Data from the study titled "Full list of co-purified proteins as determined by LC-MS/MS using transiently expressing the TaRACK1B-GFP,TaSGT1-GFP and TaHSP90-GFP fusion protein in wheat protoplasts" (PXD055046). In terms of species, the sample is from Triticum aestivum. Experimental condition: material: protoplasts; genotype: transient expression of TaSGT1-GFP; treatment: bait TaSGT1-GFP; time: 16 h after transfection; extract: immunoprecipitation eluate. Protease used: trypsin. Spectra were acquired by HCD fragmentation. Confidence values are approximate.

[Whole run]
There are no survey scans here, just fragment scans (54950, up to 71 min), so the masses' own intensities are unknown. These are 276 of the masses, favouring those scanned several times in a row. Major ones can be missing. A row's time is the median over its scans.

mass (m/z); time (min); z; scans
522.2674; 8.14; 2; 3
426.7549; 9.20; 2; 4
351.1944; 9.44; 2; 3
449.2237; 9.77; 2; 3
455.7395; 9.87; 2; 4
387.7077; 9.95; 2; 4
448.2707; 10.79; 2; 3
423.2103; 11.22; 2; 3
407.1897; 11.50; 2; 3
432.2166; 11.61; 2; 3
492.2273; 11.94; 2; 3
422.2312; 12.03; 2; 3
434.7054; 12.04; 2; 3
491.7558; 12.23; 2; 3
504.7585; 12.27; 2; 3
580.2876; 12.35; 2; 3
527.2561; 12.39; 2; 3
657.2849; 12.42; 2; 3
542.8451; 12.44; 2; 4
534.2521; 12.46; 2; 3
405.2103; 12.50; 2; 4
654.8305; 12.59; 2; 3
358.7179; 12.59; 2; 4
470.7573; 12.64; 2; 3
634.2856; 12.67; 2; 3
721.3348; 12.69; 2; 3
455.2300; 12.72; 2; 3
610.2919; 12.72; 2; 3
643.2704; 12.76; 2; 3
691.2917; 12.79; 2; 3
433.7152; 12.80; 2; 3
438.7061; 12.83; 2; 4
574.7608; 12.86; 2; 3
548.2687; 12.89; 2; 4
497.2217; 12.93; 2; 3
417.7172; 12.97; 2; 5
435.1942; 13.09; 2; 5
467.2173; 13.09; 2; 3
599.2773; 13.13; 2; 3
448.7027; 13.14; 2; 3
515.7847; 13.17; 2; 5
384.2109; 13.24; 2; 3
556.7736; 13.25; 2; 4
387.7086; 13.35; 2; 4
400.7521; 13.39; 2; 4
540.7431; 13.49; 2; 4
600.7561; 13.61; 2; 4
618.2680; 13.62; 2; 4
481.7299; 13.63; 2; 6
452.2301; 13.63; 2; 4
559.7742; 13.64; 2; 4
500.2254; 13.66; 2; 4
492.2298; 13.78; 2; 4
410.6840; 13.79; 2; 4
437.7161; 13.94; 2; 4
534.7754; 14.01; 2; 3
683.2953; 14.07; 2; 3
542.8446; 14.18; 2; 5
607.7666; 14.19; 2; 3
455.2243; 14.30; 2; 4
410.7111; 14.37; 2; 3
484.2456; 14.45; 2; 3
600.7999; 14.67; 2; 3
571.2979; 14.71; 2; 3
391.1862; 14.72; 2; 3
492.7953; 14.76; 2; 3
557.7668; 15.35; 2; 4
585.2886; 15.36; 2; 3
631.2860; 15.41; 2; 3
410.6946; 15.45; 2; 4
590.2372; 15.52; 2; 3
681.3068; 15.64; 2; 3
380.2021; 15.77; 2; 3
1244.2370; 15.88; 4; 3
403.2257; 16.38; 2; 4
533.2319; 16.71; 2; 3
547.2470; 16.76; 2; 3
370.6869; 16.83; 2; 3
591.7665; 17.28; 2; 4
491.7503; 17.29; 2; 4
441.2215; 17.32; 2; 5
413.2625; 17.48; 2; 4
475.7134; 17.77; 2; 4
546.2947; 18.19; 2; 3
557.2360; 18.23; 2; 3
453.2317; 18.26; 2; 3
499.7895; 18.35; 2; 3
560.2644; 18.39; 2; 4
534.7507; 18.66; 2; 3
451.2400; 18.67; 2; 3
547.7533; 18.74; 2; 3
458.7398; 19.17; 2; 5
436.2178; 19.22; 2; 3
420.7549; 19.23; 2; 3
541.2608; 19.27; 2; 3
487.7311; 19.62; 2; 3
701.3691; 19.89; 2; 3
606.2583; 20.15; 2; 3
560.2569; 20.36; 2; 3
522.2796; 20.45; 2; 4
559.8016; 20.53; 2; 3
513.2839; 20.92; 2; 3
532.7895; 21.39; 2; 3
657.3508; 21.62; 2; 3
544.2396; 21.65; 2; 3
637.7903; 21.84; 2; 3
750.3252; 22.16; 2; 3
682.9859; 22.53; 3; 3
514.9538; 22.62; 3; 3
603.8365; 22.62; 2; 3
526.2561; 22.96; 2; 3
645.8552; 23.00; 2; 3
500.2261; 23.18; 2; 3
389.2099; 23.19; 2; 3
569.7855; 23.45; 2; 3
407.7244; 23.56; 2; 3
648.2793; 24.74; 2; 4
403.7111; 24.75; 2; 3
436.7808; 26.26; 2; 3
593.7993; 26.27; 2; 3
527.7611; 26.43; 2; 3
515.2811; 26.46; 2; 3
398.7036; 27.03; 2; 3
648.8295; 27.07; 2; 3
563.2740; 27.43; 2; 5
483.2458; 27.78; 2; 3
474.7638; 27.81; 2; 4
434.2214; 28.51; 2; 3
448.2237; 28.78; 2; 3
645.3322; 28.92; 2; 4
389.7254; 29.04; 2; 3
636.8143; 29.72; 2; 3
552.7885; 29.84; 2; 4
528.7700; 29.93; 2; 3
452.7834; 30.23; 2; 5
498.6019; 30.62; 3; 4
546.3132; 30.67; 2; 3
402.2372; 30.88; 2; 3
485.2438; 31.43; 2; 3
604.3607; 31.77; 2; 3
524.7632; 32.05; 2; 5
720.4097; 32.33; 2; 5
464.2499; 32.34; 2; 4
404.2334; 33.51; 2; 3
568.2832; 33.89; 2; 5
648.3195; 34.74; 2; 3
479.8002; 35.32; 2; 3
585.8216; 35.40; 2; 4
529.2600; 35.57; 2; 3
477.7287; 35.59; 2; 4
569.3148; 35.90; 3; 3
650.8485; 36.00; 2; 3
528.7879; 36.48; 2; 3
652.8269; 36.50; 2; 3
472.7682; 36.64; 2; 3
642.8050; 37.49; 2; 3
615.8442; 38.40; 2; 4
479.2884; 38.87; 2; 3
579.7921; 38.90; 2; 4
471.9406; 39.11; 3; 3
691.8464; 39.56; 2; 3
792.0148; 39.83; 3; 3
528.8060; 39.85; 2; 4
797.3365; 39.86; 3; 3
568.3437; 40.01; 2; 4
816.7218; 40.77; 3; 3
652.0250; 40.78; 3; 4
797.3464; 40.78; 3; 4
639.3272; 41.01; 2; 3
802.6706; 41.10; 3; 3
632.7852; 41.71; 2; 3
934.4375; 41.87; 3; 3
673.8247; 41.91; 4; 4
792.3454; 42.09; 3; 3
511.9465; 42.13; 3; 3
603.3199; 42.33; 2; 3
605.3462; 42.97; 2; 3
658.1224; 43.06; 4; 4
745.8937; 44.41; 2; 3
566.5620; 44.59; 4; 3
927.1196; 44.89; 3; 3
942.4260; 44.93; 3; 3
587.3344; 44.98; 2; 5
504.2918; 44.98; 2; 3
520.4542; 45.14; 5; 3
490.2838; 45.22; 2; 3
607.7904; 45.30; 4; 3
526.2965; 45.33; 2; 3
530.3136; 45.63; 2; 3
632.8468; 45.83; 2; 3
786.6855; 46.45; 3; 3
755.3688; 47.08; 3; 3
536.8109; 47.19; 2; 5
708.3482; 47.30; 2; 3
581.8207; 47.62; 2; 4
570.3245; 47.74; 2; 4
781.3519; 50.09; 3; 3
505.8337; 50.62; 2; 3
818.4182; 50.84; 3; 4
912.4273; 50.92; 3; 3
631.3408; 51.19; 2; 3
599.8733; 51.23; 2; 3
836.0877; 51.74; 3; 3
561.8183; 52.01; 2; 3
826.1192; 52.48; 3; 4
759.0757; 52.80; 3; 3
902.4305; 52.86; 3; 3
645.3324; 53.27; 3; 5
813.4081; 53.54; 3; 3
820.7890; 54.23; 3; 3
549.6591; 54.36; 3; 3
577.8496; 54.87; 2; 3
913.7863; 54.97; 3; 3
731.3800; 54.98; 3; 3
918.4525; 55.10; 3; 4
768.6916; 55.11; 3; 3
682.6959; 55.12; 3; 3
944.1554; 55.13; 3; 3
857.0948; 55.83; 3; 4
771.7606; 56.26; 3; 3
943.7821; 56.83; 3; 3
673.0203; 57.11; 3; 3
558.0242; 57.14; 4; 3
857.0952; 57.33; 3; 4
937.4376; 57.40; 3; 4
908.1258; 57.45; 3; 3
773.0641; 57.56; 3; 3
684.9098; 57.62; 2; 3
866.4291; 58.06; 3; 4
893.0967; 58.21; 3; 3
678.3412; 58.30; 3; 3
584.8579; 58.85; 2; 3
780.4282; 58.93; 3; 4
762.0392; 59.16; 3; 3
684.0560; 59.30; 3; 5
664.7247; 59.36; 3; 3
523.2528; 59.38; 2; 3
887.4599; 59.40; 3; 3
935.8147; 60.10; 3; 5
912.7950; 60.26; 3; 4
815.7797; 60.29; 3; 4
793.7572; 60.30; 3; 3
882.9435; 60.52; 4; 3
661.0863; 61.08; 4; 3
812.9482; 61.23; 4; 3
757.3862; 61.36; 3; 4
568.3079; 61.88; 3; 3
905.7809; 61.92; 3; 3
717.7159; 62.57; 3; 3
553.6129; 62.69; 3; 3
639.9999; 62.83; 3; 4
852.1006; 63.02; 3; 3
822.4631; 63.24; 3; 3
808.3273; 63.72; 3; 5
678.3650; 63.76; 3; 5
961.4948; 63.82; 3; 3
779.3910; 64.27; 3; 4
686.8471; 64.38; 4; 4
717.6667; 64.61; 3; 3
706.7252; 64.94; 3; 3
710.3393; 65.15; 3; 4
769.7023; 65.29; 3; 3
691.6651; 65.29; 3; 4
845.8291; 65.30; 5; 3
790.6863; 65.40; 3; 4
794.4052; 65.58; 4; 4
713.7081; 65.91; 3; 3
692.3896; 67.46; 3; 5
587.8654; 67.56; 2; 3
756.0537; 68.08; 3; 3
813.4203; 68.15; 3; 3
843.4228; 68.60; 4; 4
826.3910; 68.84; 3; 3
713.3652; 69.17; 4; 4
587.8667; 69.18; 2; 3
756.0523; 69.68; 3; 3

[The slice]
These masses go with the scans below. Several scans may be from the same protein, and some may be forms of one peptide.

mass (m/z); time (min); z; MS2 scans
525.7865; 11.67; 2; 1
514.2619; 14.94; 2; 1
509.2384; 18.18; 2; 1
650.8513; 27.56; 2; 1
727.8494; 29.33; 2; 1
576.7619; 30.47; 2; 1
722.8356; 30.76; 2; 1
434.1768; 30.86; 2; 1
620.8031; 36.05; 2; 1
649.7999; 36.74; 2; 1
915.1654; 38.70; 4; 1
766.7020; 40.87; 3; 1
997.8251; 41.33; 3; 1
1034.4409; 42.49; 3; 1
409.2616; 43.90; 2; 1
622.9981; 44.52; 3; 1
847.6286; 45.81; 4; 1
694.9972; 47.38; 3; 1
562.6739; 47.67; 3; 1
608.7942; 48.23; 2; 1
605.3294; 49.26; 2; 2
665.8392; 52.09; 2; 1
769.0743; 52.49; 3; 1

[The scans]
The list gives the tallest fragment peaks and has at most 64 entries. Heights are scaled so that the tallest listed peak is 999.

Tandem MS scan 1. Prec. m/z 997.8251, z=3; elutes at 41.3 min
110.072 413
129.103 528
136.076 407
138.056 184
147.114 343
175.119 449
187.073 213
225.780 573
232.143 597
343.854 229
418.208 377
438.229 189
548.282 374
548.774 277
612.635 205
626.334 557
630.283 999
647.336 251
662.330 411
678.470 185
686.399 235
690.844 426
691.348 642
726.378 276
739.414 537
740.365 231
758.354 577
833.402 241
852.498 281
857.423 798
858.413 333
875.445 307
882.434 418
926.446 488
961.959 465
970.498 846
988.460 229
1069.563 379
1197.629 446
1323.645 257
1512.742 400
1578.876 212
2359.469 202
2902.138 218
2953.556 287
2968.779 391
Rank 1: GQRPAHVEYGLDGVGEEGAVLVQPDADGR
ID confidence: confident
Could also be: n/a
From: Protein ECERIFERUM 26-like (CFC21_025063, A0A9R1JAV6)
Fragment assignments: immonium H = 110.072, immonium Y = 136.076, y1 = 175.119, internal GE = 187.073, y2 = 232.143, y4 = 418.208, b8^2 = 438.229, y6 = 630.283, b6 = 647.336, b12^2 = 662.330, b13^2 = 690.844, b13^2 iso1 = 691.348, b14^2 = 740.365, y7 = 758.354, b16^2 = 833.402, y8 = 857.423, b8-NH3 = 858.413, b8 = 875.445, b18^2 = 926.446, b19^2 = 961.959, y9 = 970.498, y10 = 1069.563, y12 = 1197.629, b12 = 1323.645, y15 = 1512.742

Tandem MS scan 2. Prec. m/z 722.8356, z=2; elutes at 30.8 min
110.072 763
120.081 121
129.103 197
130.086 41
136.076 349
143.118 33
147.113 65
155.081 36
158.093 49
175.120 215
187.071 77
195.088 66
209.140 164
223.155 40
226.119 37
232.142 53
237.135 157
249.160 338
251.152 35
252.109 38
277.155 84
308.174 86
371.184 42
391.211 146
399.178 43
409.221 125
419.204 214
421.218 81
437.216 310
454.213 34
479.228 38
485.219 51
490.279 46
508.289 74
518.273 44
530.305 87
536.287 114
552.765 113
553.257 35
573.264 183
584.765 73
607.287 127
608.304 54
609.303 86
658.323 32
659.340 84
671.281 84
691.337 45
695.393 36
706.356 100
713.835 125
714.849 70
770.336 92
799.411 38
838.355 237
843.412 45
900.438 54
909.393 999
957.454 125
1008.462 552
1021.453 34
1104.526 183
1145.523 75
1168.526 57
Rank 1: YIFGGHVADYM(ox)R
ID confidence: confident
Could also be: n/a
From: Large ribosomal subunit protein uL18 C-terminal eukaryotes domain-containing protein (CFC21_079337, A0A9R1HZM9)
Fragment assignments: immonium H = 110.072, immonium F = 120.081, immonium Y = 136.076, y1-NH3 = 158.093, y1 = 175.120, a2 = 249.160, internal GGH = 252.109, b2 = 277.155, internal HVA = 308.174, internal FGGH = 399.178, y3-CH4SO = 421.218, y7^2 = 454.213, y3 = 485.219, y10-CH4SO^2 = 552.765, b10-H2O^2 = 553.257, y10^2 = 584.765, y5-CH4SO = 607.287, y5 = 671.281, y6-CH4SO = 706.356, precursor-H2O^2 = 713.835, y7-CH4SO = 843.412, y8-CH4SO = 900.438, y9-CH4SO = 957.454, y9 = 1021.453, y10-CH4SO = 1104.526, y10 = 1168.526

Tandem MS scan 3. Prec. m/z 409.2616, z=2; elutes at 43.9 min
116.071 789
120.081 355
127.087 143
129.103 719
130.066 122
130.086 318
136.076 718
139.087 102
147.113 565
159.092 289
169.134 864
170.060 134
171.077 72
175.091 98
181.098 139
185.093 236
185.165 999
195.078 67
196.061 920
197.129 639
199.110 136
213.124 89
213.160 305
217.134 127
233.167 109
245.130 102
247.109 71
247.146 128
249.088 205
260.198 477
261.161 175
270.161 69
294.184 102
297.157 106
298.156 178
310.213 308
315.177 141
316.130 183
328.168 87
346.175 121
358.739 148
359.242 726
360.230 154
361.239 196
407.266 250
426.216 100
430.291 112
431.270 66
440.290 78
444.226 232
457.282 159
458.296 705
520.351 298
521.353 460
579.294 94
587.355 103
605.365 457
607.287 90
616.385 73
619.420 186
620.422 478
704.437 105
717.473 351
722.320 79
Rank 1: LVFPTLK
ID confidence: confident
Could also be: n/a
From: a variant or close relative of CTLH domain-containing protein (CFC21_058178, A0A9R1GMC9)
Fragment assignments: immonium F = 120.081, y1-H2O = 129.103, y1-NH3 = 130.086, y1 = 147.113, a2 = 185.165, b2 = 213.160, y2 = 260.198, y5-H2O^2 = 294.184, internal FPT-H2O = 328.168, internal FPT = 346.175, b3 = 360.230, y4-H2O = 440.290, b4 = 457.282, y4 = 458.296, y5-H2O = 587.355, y5 = 605.365, y6 = 704.437

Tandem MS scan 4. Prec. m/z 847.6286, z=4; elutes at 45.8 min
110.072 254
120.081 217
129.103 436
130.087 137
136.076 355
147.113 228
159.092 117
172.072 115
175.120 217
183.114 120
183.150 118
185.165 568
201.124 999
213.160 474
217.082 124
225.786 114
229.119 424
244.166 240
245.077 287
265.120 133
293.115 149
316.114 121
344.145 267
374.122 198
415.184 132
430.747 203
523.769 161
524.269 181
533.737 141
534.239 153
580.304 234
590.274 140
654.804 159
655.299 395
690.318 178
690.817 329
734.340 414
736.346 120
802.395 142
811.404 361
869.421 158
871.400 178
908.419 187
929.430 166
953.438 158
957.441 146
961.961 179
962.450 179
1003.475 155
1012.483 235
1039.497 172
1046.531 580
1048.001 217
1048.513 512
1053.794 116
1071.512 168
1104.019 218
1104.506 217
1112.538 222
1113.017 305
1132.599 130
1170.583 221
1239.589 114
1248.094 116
Rank 1: DLDEEYEGNVEATGEDFSVEPSDERRPFR
ID confidence: probable
Could also be: n/a
From: Large ribosomal subunit protein uL18 C-terminal eukaryotes domain-containing protein (CFC21_079337, A0A9R1HZM9)
Fragment assignments: immonium F = 120.081, immonium Y = 136.076, y1 = 175.120, a2 = 201.124, b2 = 229.119, b3 = 344.145, internal DEE = 374.122, y6^2 = 430.747, y9^2 = 580.304, y13-H2O^2 = 802.395, y13^2 = 811.404, y24^3 = 929.430, y16-NH3^2 = 953.438, y16^2 = 961.961, y17-H2O^2 = 1003.475, y17^2 = 1012.483, y18-NH3^2 = 1039.497, y18^2 = 1048.001, y27^3 = 1053.794, y19-NH3^2 = 1104.019

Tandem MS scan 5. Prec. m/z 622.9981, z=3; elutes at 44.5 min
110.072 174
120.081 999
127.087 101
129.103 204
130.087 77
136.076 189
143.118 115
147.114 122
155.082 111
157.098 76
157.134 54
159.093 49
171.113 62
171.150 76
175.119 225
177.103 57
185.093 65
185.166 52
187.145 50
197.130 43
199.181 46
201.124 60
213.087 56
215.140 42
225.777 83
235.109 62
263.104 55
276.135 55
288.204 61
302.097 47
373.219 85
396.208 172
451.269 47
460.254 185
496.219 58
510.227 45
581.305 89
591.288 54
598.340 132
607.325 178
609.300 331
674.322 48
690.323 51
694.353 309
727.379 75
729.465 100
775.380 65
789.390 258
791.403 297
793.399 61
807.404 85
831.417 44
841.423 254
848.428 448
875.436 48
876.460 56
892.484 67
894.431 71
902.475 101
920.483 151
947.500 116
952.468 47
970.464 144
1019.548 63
Rank 1: VSDHGLPTLVGPSFSPTR
ID confidence: confident
Could also be: n/a
From: Protein kinase domain-containing protein (CFC21_062466, A0A9R1GXE3)
Fragment assignments: immonium H = 110.072, immonium F = 120.081, internal GP-CO = 127.087, internal VG-CO = 129.103, internal GL-CO = 143.118, internal GP = 155.082, internal VG = 157.098, internal GL = 171.113, y1 = 175.119, internal PS = 185.093, internal TL-CO = 187.145, internal TL-H2O = 197.130, internal TL = 215.140, internal SF = 235.109, y3 = 373.219, y7^2 = 396.208, y4 = 460.254, b5 = 496.219, y11^2 = 581.305, b6-H2O = 591.288, y5 = 607.325, b6 = 609.300, y6 = 694.353, b8-H2O = 789.390, y7 = 791.403, b8 = 807.404, y8 = 848.428, y17-H2O^2 = 875.436, a9 = 892.484, b9-H2O = 902.475, b9 = 920.483, y9 = 947.500, b10 = 1019.548
Apparently also in the isolation window: AGFENEFYLR, 2+, precursor 623.30. Ions: b3 = 276.135, y2 = 288.204, y3 = 451.269, y4 = 598.340, y5 = 727.379, y6 = 841.423, y7 = 970.464

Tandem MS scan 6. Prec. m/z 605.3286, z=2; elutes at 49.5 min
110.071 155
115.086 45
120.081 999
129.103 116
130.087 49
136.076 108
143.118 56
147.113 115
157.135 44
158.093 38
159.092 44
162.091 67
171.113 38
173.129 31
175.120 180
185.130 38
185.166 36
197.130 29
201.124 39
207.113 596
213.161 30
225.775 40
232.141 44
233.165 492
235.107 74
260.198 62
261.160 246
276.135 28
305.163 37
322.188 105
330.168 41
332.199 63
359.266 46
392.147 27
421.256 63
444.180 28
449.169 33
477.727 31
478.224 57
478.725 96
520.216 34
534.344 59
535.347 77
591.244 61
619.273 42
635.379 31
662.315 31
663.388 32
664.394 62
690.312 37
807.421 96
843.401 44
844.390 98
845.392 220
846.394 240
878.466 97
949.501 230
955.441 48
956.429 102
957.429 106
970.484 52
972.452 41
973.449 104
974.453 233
Rank 1: FLAAGDEFVIK
ID confidence: confident
Could also be: n/a
From: CTLH domain-containing protein (CFC21_058178, A0A9R1GMC9)
Fragment assignments: immonium F = 120.081, y1-H2O = 129.103, y1-NH3 = 130.087, y1 = 147.113, a2 = 233.165, y2 = 260.198, b2 = 261.160, b3 = 332.199, y3 = 359.266, internal DEF = 392.147, internal GDEF = 449.169, y5 = 635.379, y7 = 807.421, y8 = 878.466, y9 = 949.501

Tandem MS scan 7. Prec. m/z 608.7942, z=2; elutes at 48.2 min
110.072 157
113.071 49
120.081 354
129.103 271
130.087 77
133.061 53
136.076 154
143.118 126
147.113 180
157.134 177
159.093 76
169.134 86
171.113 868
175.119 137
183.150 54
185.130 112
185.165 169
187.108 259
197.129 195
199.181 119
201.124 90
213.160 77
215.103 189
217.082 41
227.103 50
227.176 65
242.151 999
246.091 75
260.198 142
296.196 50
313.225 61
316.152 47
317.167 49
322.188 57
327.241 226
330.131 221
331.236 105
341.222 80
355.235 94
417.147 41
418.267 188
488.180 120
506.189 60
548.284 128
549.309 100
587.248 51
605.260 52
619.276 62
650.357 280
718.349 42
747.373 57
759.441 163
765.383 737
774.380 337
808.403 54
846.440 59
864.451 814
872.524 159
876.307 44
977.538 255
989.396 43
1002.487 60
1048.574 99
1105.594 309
Rank 1: DVDLPEPEFR
ID confidence: probable
Could also be: n/a
From: Protein kinase domain-containing protein (CFC21_062466, A0A9R1GXE3)
Fragment assignments: immonium F = 120.081, y1 = 175.119, a2 = 187.108, b2 = 215.103, y2 = 322.188, b3 = 330.131, y4 = 548.284, y6 = 774.380, y8 = 1002.487

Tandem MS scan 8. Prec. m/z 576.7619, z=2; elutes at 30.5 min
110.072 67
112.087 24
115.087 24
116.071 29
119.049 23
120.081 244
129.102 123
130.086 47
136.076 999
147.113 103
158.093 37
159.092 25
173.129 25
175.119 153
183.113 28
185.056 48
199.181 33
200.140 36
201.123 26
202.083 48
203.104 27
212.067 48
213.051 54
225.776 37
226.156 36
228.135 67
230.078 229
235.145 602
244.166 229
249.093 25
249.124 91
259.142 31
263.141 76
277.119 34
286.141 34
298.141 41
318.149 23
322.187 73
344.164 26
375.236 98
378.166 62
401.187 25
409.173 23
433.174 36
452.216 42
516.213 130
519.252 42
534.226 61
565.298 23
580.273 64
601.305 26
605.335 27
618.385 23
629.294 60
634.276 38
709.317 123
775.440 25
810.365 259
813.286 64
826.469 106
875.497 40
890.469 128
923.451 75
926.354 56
Rank 1: DNITEEEFR
ID confidence: confident
Could also be: n/a
From: RRM domain-containing protein (CFC21_029654, A0A9R1JGE5)
Fragment assignments: immonium R-NH3 = 112.087, immonium F = 120.081, y1-NH3 = 158.093, y1 = 175.119, a2 = 202.083, b2-H2O = 212.067, b2-NH3 = 213.051, b2 = 230.078, y2 = 322.187, y8^2 = 519.252, y4 = 580.273, y5 = 709.317, y6 = 810.365, y7 = 923.451
Apparently also in the isolation window: YVDAVM(ox)TIPK, 2+, precursor 576.80. Ions: y1 = 147.113, y2 = 244.166, b2 = 263.141, b3 = 378.166, y5 = 605.335, y7 = 775.440, y8 = 890.469

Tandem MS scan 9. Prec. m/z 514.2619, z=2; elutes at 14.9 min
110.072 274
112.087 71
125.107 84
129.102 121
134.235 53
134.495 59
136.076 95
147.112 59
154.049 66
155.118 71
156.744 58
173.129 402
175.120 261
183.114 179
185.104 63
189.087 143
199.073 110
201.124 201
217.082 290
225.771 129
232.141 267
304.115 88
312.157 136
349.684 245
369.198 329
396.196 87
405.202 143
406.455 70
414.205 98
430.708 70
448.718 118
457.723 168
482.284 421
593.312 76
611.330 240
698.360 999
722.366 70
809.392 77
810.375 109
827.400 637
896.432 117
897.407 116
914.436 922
Rank 1: LSESELHGR
ID confidence: confident
Could also be: n/a
From: RRM domain-containing protein (LOC123165087, A0A3B6RBF4)
Fragment assignments: immonium H = 110.072, immonium R-NH3 = 112.087, a2 = 173.129, y1 = 175.120, b2-H2O = 183.114, internal SE-CO = 189.087, internal SE-H2O = 199.073, b2 = 201.124, internal SE = 217.082, y2 = 232.141, internal SES = 304.115, b3-H2O = 312.157, y6^2 = 349.684, y3 = 369.198, y7-H2O^2 = 405.202, y7^2 = 414.205, y8-H2O^2 = 448.718, y8^2 = 457.723, y4 = 482.284, y5-H2O = 593.312, y5 = 611.330, y6 = 698.360, y7-H2O = 809.392, y7-NH3 = 810.375, y7 = 827.400, y8-H2O = 896.432, y8-NH3 = 897.407, y8 = 914.436

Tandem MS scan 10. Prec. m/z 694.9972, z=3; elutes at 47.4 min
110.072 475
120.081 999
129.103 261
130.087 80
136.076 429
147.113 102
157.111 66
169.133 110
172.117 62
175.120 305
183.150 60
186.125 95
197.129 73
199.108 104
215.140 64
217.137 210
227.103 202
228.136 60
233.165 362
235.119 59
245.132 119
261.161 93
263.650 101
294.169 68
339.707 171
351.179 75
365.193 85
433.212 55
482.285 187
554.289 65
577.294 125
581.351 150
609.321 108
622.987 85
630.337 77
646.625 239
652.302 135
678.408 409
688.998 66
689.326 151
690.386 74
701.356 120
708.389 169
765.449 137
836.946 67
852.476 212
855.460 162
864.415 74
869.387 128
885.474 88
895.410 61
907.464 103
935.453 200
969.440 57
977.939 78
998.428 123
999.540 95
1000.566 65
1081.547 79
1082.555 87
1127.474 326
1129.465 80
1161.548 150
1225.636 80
Rank 1: RHPYFYAPELLYYANK with a calcium ion in place of two protons (+37.947 Da); the site is not settled
ID confidence: possible
Could also be: n/a
From: Albumin (ALB, P02769, Bos taurus), a common contaminant, if the peptide is right
Fragment assignments: immonium H = 110.072, immonium F = 120.081, y1-H2O = 129.103, y1-NH3 = 130.087, immonium Y = 136.076, y1 = 147.113, y2 = 261.161, b2 = 294.169, b5^2 = 351.179, b4 = 554.289, precursor-H2O^3 = 688.998, precursor-NH3^3 = 689.326, b5 = 701.356, b6 = 864.415, y14^2 = 895.410, a7 = 907.464, b7 = 935.453

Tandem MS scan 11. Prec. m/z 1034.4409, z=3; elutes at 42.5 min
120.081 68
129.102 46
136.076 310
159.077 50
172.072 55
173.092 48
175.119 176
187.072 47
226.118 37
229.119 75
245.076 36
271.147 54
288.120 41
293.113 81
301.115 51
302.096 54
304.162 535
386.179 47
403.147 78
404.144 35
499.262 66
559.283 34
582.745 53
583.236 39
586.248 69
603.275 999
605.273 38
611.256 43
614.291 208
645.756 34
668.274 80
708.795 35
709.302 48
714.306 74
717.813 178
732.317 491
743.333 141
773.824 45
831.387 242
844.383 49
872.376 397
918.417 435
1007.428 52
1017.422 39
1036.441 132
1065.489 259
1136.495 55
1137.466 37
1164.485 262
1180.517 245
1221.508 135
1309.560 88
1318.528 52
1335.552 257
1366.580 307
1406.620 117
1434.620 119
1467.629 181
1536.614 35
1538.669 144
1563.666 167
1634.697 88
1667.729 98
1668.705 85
Rank 1: NRDLDEEYEGNVEATGEDFSVEPSDER
ID confidence: confident
Could also be: n/a
From: Large ribosomal subunit protein uL18 C-terminal eukaryotes domain-containing protein (CFC21_079337, A0A9R1HZM9)
Fragment assignments: immonium F = 120.081, immonium Y = 136.076, internal TG = 159.077, internal GN = 172.072, internal AT = 173.092, y1 = 175.119, internal EG = 187.072, internal DL = 229.119, internal DE = 245.076, internal TGE = 288.120, internal EY = 293.113, internal EGN = 301.115, internal GED = 302.096, y2 = 304.162, b3 = 386.179, internal TGED = 403.147, b4 = 499.262, b9^2 = 582.745, y5-NH3 = 586.248, y5 = 603.275, b10^2 = 611.256, b5 = 614.291, b11^2 = 668.274, b12-NH3^2 = 709.302, y6-H2O = 714.306, b12^2 = 717.813, y6 = 732.317, b6 = 743.333, b13-NH3^2 = 773.824, y7 = 831.387, a7 = 844.383, b7 = 872.376, y8 = 918.417, b8-H2O = 1017.422, y9 = 1065.489, a9 = 1136.495, b9 = 1164.485, y10 = 1180.517, b10 = 1221.508, y11 = 1309.560, b11-NH3 = 1318.528, b11 = 1335.552, y12 = 1366.580, a12 = 1406.620, b12 = 1434.620, y13 = 1467.629, y14 = 1538.669, b13 = 1563.666, b14 = 1634.697

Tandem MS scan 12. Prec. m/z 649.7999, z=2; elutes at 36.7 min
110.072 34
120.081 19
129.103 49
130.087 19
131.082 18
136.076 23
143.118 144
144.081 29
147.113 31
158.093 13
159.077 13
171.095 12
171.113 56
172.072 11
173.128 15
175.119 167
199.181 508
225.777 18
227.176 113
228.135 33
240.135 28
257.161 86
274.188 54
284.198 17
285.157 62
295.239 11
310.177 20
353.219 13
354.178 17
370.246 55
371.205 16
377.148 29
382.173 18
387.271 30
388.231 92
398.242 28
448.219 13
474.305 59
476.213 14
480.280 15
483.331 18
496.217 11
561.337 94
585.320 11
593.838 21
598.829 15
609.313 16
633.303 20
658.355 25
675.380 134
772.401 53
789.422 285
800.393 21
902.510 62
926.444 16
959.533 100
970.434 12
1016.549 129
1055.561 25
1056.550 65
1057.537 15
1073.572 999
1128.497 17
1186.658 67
Rank 1: GISADDMEAVYK
ID confidence: probable
Could also be: n/a
From: Large ribosomal subunit protein uL18 C-terminal eukaryotes domain-containing protein (CFC21_079337, A0A9R1HZM9)
Fragment assignments: y1-H2O = 129.103, y1-NH3 = 130.087, immonium Y = 136.076, a2 = 143.118, y1 = 147.113, b2 = 171.113, b3-H2O = 240.135, y2 = 310.177, y4 = 480.280, y5 = 609.313, y8 = 970.434, y10 = 1128.497
Apparently also in the isolation window: LLGGGLNNSSIVR, 2+, precursor 650.37. Ions: y1 = 175.119, b2 = 227.176, y2 = 274.188, b3 = 284.198, y3 = 387.271, b5 = 398.242, y4 = 474.305, y5 = 561.337, y6 = 675.380, y7 = 789.422, y8 = 902.510, y9 = 959.533, y10 = 1016.549, y11 = 1073.572, y12 = 1186.658

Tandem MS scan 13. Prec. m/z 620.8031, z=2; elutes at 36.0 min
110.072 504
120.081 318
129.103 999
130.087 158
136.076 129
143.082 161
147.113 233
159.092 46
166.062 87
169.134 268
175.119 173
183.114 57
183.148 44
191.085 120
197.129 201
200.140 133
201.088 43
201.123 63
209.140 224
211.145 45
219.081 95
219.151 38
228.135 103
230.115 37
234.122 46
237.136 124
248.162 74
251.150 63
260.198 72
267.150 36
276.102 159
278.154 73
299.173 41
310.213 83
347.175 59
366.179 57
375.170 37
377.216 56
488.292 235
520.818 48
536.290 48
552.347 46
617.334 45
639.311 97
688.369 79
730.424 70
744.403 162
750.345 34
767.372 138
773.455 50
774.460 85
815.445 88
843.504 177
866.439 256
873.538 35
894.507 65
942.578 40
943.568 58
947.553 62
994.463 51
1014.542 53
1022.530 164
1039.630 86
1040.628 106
Rank 1: SMGVVQFDTTR
ID confidence: confident
Could also be: n/a
From: CTLH domain-containing protein (CFC21_058178, A0A9R1GMC9)
Fragment assignments: immonium F = 120.081, y1 = 175.119, a2 = 191.085, b2 = 219.081, b3 = 276.102, a4 = 347.175, b4 = 375.170, y3 = 377.216, y5 = 639.311, y6-NH3 = 750.345, y6 = 767.372, y7 = 866.439, y9 = 1022.530

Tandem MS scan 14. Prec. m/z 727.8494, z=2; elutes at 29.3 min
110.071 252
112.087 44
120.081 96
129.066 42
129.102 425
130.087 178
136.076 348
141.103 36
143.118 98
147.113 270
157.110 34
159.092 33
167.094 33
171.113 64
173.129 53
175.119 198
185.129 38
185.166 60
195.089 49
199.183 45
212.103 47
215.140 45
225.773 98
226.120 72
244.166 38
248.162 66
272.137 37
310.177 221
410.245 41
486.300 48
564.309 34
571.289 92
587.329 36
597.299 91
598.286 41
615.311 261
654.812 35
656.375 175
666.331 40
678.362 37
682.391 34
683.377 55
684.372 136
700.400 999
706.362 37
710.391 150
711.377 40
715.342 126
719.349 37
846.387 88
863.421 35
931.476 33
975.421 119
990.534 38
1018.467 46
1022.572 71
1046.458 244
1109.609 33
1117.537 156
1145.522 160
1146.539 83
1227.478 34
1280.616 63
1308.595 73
Rank 1: RGISADDMEAVYK
ID confidence: confident
Could also be: n/a
From: Large ribosomal subunit protein uL18 C-terminal eukaryotes domain-containing protein (CFC21_079337, A0A9R1HZM9)
Fragment assignments: immonium R-NH3 = 112.087, y1-H2O = 129.102, y1-NH3 = 130.087, immonium Y = 136.076, y1 = 147.113, y2 = 310.177, b7 = 715.342, precursor-NH3^2 = 719.349, b8 = 846.387, b9 = 975.421, a10 = 1018.467, b10 = 1046.458, a11 = 1117.537, b11 = 1145.522, b12 = 1308.595

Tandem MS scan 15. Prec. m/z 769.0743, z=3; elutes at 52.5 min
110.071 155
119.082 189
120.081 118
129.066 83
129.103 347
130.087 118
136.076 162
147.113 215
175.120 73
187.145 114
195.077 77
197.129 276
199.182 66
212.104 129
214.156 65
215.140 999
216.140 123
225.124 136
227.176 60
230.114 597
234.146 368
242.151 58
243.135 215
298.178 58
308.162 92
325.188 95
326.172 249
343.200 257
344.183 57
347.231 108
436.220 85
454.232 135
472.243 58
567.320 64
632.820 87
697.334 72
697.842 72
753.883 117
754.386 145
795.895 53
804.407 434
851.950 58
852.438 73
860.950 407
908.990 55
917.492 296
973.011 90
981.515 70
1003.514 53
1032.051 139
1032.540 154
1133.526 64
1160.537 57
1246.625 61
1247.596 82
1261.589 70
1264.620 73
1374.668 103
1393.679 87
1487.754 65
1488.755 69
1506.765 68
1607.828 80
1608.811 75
Rank 1: EITQLLTLENFRENEQLSK
ID confidence: confident
Could also be: n/a
From: CTLH domain-containing protein (CFC21_058178, A0A9R1GMC9)
Fragment assignments: immonium F = 120.081, y1-H2O = 129.103, y1-NH3 = 130.087, y1 = 147.113, internal LL-CO = 199.182, internal TQ-H2O = 212.104, internal QL-CO = 214.156, a2 = 215.140, b2-H2O = 225.124, internal LL = 227.176, internal TQ = 230.114, y2 = 234.146, internal QL = 242.151, b2 = 243.135, internal ITQ-H2O = 325.188, b3-H2O = 326.172, internal ITQ = 343.200, b3 = 344.183, y3 = 347.231, b4-H2O = 454.232, b4 = 472.243, b5-H2O = 567.320, y10^2 = 632.820, y11^2 = 697.334, y11^2 iso1 = 697.842, y12^2 = 753.883, y12^2 iso1 = 754.386, y13-NH3^2 = 795.895, y13^2 = 804.407, y14-H2O^2 = 851.950, y14-NH3^2 = 852.438, y14^2 = 860.950, y15^2 = 917.492, y16-NH3^2 = 973.011, y16^2 = 981.515, y8 = 1003.514, y17^2 = 1032.051, y10-H2O = 1246.625, y10-NH3 = 1247.596, y10 = 1264.620, y11 = 1393.679, y12-H2O = 1488.755, y12 = 1506.765

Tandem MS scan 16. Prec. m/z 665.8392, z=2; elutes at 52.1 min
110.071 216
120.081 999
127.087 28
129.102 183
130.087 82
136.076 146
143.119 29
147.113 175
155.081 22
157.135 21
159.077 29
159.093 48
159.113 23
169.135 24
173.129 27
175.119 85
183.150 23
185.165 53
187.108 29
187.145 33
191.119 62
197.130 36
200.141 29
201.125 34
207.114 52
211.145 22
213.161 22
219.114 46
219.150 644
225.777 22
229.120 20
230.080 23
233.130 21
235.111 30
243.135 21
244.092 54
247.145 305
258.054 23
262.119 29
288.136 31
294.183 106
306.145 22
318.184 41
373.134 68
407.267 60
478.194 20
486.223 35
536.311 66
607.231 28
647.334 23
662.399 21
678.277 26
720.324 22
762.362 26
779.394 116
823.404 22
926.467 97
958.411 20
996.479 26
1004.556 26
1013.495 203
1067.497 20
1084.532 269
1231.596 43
Rank 1: VFASFNEELFK
ID confidence: confident
Could also be: n/a
From: CTLH domain-containing protein (CFC21_058178, A0A9R1GMC9)
Fragment assignments: immonium F = 120.081, y1-H2O = 129.102, y1-NH3 = 130.087, y1 = 147.113, internal AS = 159.077, internal FA-CO = 191.119, internal FA = 219.114, a2 = 219.150, internal EL = 243.135, internal NE = 244.092, b2 = 247.145, internal FN = 262.119, internal FAS-H2O = 288.136, y2 = 294.183, internal FAS = 306.145, b3 = 318.184, internal NEE = 373.134, y3 = 407.267, internal SFNE = 478.194, internal NEEL = 486.223, y4 = 536.311, y5-H2O = 647.334, y6-NH3 = 762.362, y6 = 779.394, y7 = 926.467, y8-NH3 = 996.479, y8 = 1013.495, y9-NH3 = 1067.497, y9 = 1084.532, y10 = 1231.596

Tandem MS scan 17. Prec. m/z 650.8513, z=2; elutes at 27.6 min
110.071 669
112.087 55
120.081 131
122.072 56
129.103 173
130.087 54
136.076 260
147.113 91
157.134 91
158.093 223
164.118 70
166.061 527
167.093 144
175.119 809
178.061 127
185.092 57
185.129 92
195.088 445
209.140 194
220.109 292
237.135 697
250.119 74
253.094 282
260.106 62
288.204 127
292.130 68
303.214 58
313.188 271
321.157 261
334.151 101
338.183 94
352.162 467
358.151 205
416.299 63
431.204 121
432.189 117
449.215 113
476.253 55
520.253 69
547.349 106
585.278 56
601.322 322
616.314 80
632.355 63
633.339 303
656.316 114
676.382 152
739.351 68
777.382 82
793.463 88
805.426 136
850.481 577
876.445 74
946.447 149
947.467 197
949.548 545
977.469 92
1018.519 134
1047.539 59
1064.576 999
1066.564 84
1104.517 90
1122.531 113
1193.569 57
Rank 1: VHDVGGATLIYR
ID confidence: confident
Could also be: n/a
From: Uncharacterized protein (LOC123190614, A0A3B6B684)
Fragment assignments: immonium H = 110.071, immonium R-NH3 = 112.087, immonium Y = 136.076, y1-NH3 = 158.093, y1 = 175.119, a2 = 209.140, b2 = 237.135, internal HD = 253.094, y2-NH3 = 321.157, b3-H2O = 334.151, y2 = 338.183, b3 = 352.162, y11^2 = 601.322, y7 = 793.463, y8 = 850.481, y9 = 949.548, y10 = 1064.576

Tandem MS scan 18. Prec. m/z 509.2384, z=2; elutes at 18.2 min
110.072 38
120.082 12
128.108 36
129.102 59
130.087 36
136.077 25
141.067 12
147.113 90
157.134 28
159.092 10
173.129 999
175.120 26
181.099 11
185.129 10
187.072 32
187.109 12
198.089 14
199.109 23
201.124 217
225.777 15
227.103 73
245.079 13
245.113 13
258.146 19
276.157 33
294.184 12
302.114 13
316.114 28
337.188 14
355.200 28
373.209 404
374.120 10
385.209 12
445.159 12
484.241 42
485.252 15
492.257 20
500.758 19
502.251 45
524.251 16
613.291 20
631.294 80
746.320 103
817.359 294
Rank 1: SLADEEPEK
ID confidence: confident
Could also be: n/a
From: Large ribosomal subunit protein uL18 C-terminal eukaryotes domain-containing protein (CFC21_079337, A0A9R1HZM9)
Fragment assignments: y1-H2O = 129.102, y1-NH3 = 130.087, y1 = 147.113, internal LA-CO = 157.134, a2 = 173.129, internal LA = 185.129, internal AD = 187.072, internal EP-CO = 199.109, b2 = 201.124, internal EP = 227.103, internal DE = 245.079, y2-H2O = 258.146, y2 = 276.157, internal ADE = 316.114, y3-H2O = 355.200, y3 = 373.209, internal DEE = 374.120, internal ADEE = 445.159, y4-H2O = 484.241, y4 = 502.251, y5 = 631.294, y6 = 746.320, y7 = 817.359

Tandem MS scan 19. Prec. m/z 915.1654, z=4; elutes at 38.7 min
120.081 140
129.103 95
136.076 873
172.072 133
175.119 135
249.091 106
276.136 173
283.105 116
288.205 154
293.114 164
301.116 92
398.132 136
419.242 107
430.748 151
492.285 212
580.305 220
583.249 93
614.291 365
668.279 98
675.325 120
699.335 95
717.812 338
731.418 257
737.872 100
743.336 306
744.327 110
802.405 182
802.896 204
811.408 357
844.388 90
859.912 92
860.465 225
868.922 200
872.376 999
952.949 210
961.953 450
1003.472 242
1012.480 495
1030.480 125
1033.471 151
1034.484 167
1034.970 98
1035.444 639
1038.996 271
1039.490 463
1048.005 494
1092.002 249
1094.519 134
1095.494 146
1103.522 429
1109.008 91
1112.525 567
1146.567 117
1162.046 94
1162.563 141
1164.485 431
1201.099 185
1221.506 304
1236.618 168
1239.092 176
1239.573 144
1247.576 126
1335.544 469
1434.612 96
Against scan 4, the neutral mass is about 270.15 Da heavier. Shared peaks include that scan's y1, y6^2, y9^2, y13^2, y16^2, y17^2 and y18^2. Shifted by that mass: scan 4's b3 to 614.291 (b5 here).
Rank 1: NRDLDEEYEGNVEATGEDFSVEPSDERRPFR
ID confidence: confident
Could also be: n/a
From: Large ribosomal subunit protein uL18 C-terminal eukaryotes domain-containing protein (CFC21_079337, A0A9R1HZM9)
Fragment assignments: immonium F = 120.081, immonium Y = 136.076, internal GN = 172.072, y1 = 175.119, internal EGN-H2O = 283.105, internal EY = 293.114, internal EGN = 301.116, y3 = 419.242, y6^2 = 430.748, y9^2 = 580.305, b5 = 614.291, b11^2 = 668.279, y17^3 = 675.325, b12^2 = 717.812, y12^2 = 737.872, b6 = 743.336, y13-H2O^2 = 802.405, y13-NH3^2 = 802.896, y13^2 = 811.408, y14-H2O^2 = 859.912, y14^2 = 868.922, b7 = 872.376, y16-H2O^2 = 952.949, y16^2 = 961.953, y17-H2O^2 = 1003.472, y17^2 = 1012.480, b8 = 1035.444, y18-H2O^2 = 1038.996, y18-NH3^2 = 1039.490, y18^2 = 1048.005, y19-H2O^2 = 1103.522, y19^2 = 1112.525, y20^2 = 1162.046, b9 = 1164.485, b10 = 1221.506, y22-NH3^2 = 1239.092, y22^2 = 1247.576, b11 = 1335.544, b12 = 1434.612

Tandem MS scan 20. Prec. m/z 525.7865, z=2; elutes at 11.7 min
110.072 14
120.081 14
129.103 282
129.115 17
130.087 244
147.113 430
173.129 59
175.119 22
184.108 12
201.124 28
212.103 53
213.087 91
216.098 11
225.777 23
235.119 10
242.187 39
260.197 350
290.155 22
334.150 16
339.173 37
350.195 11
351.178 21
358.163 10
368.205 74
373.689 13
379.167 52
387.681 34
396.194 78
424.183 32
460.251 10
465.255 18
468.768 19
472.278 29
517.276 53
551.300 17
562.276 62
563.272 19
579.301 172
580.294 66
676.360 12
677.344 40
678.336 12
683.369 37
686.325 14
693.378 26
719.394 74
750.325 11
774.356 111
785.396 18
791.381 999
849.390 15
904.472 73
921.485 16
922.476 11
Rank 1: NPRPNPDIK
ID confidence: confident
Could also be: n/a
From: CTLH domain-containing protein (CFC21_058178, A0A9R1GMC9)
Fragment assignments: y1-H2O = 129.103, immonium R = 129.115, y1-NH3 = 130.087, y1 = 147.113, a2 = 184.108, b2 = 212.103, internal PD = 213.087, y2-H2O = 242.187, y2 = 260.197, b5^2 = 290.155, b3-H2O = 350.195, b3-NH3 = 351.178, b3 = 368.205, b7-NH3^2 = 387.681, b7^2 = 396.194, internal PNPD = 424.183, y8-NH3^2 = 460.251, b4 = 465.255, y8^2 = 468.768, y4 = 472.278, precursor-NH3^2 = 517.276, b5-NH3 = 562.276, b5 = 579.301, b6 = 676.360, y6 = 683.369, b7-NH3 = 774.356, b7 = 791.381, b8 = 904.472

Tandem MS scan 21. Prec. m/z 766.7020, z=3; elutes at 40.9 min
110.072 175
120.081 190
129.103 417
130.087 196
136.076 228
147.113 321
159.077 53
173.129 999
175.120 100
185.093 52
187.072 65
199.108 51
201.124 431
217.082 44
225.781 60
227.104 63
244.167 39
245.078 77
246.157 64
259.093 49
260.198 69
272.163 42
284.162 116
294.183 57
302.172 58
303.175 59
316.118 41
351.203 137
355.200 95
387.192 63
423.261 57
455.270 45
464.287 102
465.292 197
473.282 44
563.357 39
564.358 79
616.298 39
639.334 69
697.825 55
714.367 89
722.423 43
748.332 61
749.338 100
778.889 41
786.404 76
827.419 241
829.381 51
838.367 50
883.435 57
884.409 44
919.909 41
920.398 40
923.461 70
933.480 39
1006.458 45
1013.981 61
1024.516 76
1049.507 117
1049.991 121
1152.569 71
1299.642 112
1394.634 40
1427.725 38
Rank 1: SLADEEPEKFQTHFSEYIK
ID confidence: confident
Could also be: n/a
From: Large ribosomal subunit protein uL18 C-terminal eukaryotes domain-containing protein (CFC21_079337, A0A9R1HZM9)
Fragment assignments: immonium H = 110.072, immonium F = 120.081, y1-H2O = 129.103, y1-NH3 = 130.087, immonium Y = 136.076, y1 = 147.113, internal AD-CO = 159.077, a2 = 173.129, internal AD = 187.072, internal EP-CO = 199.108, b2 = 201.124, internal SE = 217.082, internal EP = 227.104, a3 = 244.167, internal DE = 245.078, internal EE = 259.093, y2 = 260.198, b3 = 272.163, internal PEK = 355.200, b4 = 387.192, y3 = 423.261, y5 = 639.334, y11^2 = 714.367, b13-NH3^2 = 748.332, y12^2 = 778.889, y6 = 786.404, y13^2 = 827.419, y14-NH3^2 = 883.435, y7 = 923.461, y16^2 = 1013.981, y8 = 1024.516, y17^2 = 1049.507, y9 = 1152.569, y10 = 1299.642, y11 = 1427.725

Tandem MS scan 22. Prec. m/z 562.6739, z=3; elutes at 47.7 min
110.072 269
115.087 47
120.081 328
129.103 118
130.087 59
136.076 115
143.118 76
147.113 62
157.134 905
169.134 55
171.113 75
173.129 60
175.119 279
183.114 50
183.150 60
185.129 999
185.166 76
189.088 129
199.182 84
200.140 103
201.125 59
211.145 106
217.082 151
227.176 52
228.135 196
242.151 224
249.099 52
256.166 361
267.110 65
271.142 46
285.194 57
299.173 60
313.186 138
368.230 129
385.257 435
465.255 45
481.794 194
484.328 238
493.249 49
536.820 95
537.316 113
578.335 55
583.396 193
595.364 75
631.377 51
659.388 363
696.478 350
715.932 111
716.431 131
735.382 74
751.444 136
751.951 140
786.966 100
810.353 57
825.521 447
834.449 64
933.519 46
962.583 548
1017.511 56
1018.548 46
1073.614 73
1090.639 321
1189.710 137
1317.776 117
Rank 1: IAAIGAVQHELVVPLR
ID confidence: confident
Could also be: n/a
From: Protein kinase domain-containing protein (CFC21_062466, A0A9R1GXE3)
Fragment assignments: immonium H = 110.072, internal IG-CO = 143.118, a2 = 157.134, internal IG = 171.113, y1 = 175.119, internal PL-CO = 183.150, b2 = 185.129, internal VQ-CO = 200.140, internal PL = 211.145, internal VQ = 228.135, internal AIG = 242.151, internal HE-H2O = 249.099, b3 = 256.166, internal HE = 267.110, internal AVQ = 299.173, internal AAIG = 313.186, y3-NH3 = 368.230, y3 = 385.257, y8^2 = 481.794, y4 = 484.328, y9-H2O^2 = 536.820, y9-NH3^2 = 537.316, y5 = 583.396, y10^2 = 595.364, y12^2 = 659.388, y6 = 696.478, y13^2 = 715.932, y13^2 iso1 = 716.431, y14^2 = 751.444, y14^2 iso1 = 751.951, y15^2 = 786.966, y7 = 825.521, y8 = 962.583, y9-NH3 = 1073.614, y9 = 1090.639, y10 = 1189.710, y12 = 1317.776

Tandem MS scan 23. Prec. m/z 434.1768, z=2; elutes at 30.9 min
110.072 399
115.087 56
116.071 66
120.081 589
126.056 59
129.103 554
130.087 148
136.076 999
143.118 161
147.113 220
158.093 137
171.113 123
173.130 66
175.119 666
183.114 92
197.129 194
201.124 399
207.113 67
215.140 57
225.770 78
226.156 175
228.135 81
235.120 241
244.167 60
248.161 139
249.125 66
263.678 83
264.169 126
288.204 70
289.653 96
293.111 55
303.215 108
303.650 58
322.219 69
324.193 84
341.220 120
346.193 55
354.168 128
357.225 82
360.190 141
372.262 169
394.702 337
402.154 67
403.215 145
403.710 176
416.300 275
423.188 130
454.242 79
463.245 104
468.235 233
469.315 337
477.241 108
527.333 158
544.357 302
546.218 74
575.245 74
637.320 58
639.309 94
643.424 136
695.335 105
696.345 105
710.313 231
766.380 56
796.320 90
Rank 1: unknown

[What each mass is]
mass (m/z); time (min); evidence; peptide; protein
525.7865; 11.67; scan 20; NPRPNPDIK; CTLH domain-containing protein (A0A9R1GMC9)
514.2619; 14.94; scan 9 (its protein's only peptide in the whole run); LSESELHGR; RRM domain-containing protein (A0A3B6RBF4) (rests on one peptide)
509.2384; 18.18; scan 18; SLADEEPEK; Large ribosomal subunit protein uL18 C-terminal eukaryotes domain-containing protein (A0A9R1HZM9)
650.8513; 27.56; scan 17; VHDVGGATLIYR; Uncharacterized protein (A0A3B6B684)
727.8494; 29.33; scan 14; RGISADDMEAVYK; Large ribosomal subunit protein uL18 C-terminal eukaryotes domain-containing protein (A0A9R1HZM9)
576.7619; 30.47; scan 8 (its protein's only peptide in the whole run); DNITEEEFR; RRM domain-containing protein (A0A9R1JGE5) (rests on one peptide)
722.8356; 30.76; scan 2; YIFGGHVADYM(ox)R; Large ribosomal subunit protein uL18 C-terminal eukaryotes domain-containing protein (A0A9R1HZM9)
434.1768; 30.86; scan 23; unlabelled; -
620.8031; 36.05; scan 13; SMGVVQFDTTR; CTLH domain-containing protein (A0A9R1GMC9)
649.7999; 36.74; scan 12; GISADDMEAVYK; Large ribosomal subunit protein uL18 C-terminal eukaryotes domain-containing protein (A0A9R1HZM9)
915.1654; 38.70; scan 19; NRDLDEEYEGNVEATGEDFSVEPSDERRPFR; Large ribosomal subunit protein uL18 C-terminal eukaryotes domain-containing protein (A0A9R1HZM9)
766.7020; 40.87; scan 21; SLADEEPEKFQTHFSEYIK; Large ribosomal subunit protein uL18 C-terminal eukaryotes domain-containing protein (A0A9R1HZM9)
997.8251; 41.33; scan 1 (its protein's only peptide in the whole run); GQRPAHVEYGLDGVGEEGAVLVQPDADGR; Protein ECERIFERUM 26-like (A0A9R1JAV6) (rests on one peptide)
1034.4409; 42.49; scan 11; NRDLDEEYEGNVEATGEDFSVEPSDER; Large ribosomal subunit protein uL18 C-terminal eukaryotes domain-containing protein (A0A9R1HZM9)
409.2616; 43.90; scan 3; LVFPTLK; a variant or close relative of CTLH domain-containing protein (A0A9R1GMC9)
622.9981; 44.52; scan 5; VSDHGLPTLVGPSFSPTR; Protein kinase domain-containing protein (A0A9R1GXE3)
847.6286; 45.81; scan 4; DLDEEYEGNVEATGEDFSVEPSDERRPFR; Large ribosomal subunit protein uL18 C-terminal eukaryotes domain-containing protein (A0A9R1HZM9)
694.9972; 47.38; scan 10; RHPYFYAPELLYYANK + a calcium ion in place of two protons (+37.947 Da) (site open) (only a guess); ALB of Bos taurus, a contaminant, if the peptide is right
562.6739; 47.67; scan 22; IAAIGAVQHELVVPLR; Protein kinase domain-containing protein (A0A9R1GXE3)
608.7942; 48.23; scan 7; DVDLPEPEFR; Protein kinase domain-containing protein (A0A9R1GXE3)
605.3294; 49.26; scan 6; FLAAGDEFVIK; CTLH domain-containing protein (A0A9R1GMC9)
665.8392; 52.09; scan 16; VFASFNEELFK; CTLH domain-containing protein (A0A9R1GMC9)
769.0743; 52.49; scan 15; EITQLLTLENFRENEQLSK; CTLH domain-containing protein (A0A9R1GMC9)

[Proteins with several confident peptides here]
- Scans 2, 4, 11, 12, 14, 18, 19 and 21: 8 peptides of Large ribosomal subunit protein uL18 C-terminal eukaryotes domain-containing protein (CFC21_079337, A0A9R1HZM9). These scans cover residues 117-147 and 202-245 of its 307 residues.
- Scans 3, 6, 13, 15, 16 and 20: 6 peptides of CTLH domain-containing protein (CFC21_058178, A0A9R1GMC9) or of its close relatives.
- Scans 5, 7 and 22: 3 peptides of Protein kinase domain-containing protein (CFC21_062466, A0A9R1GXE3). These scans cover residues 408-417, 420-435 and 517-534 of its 673 residues.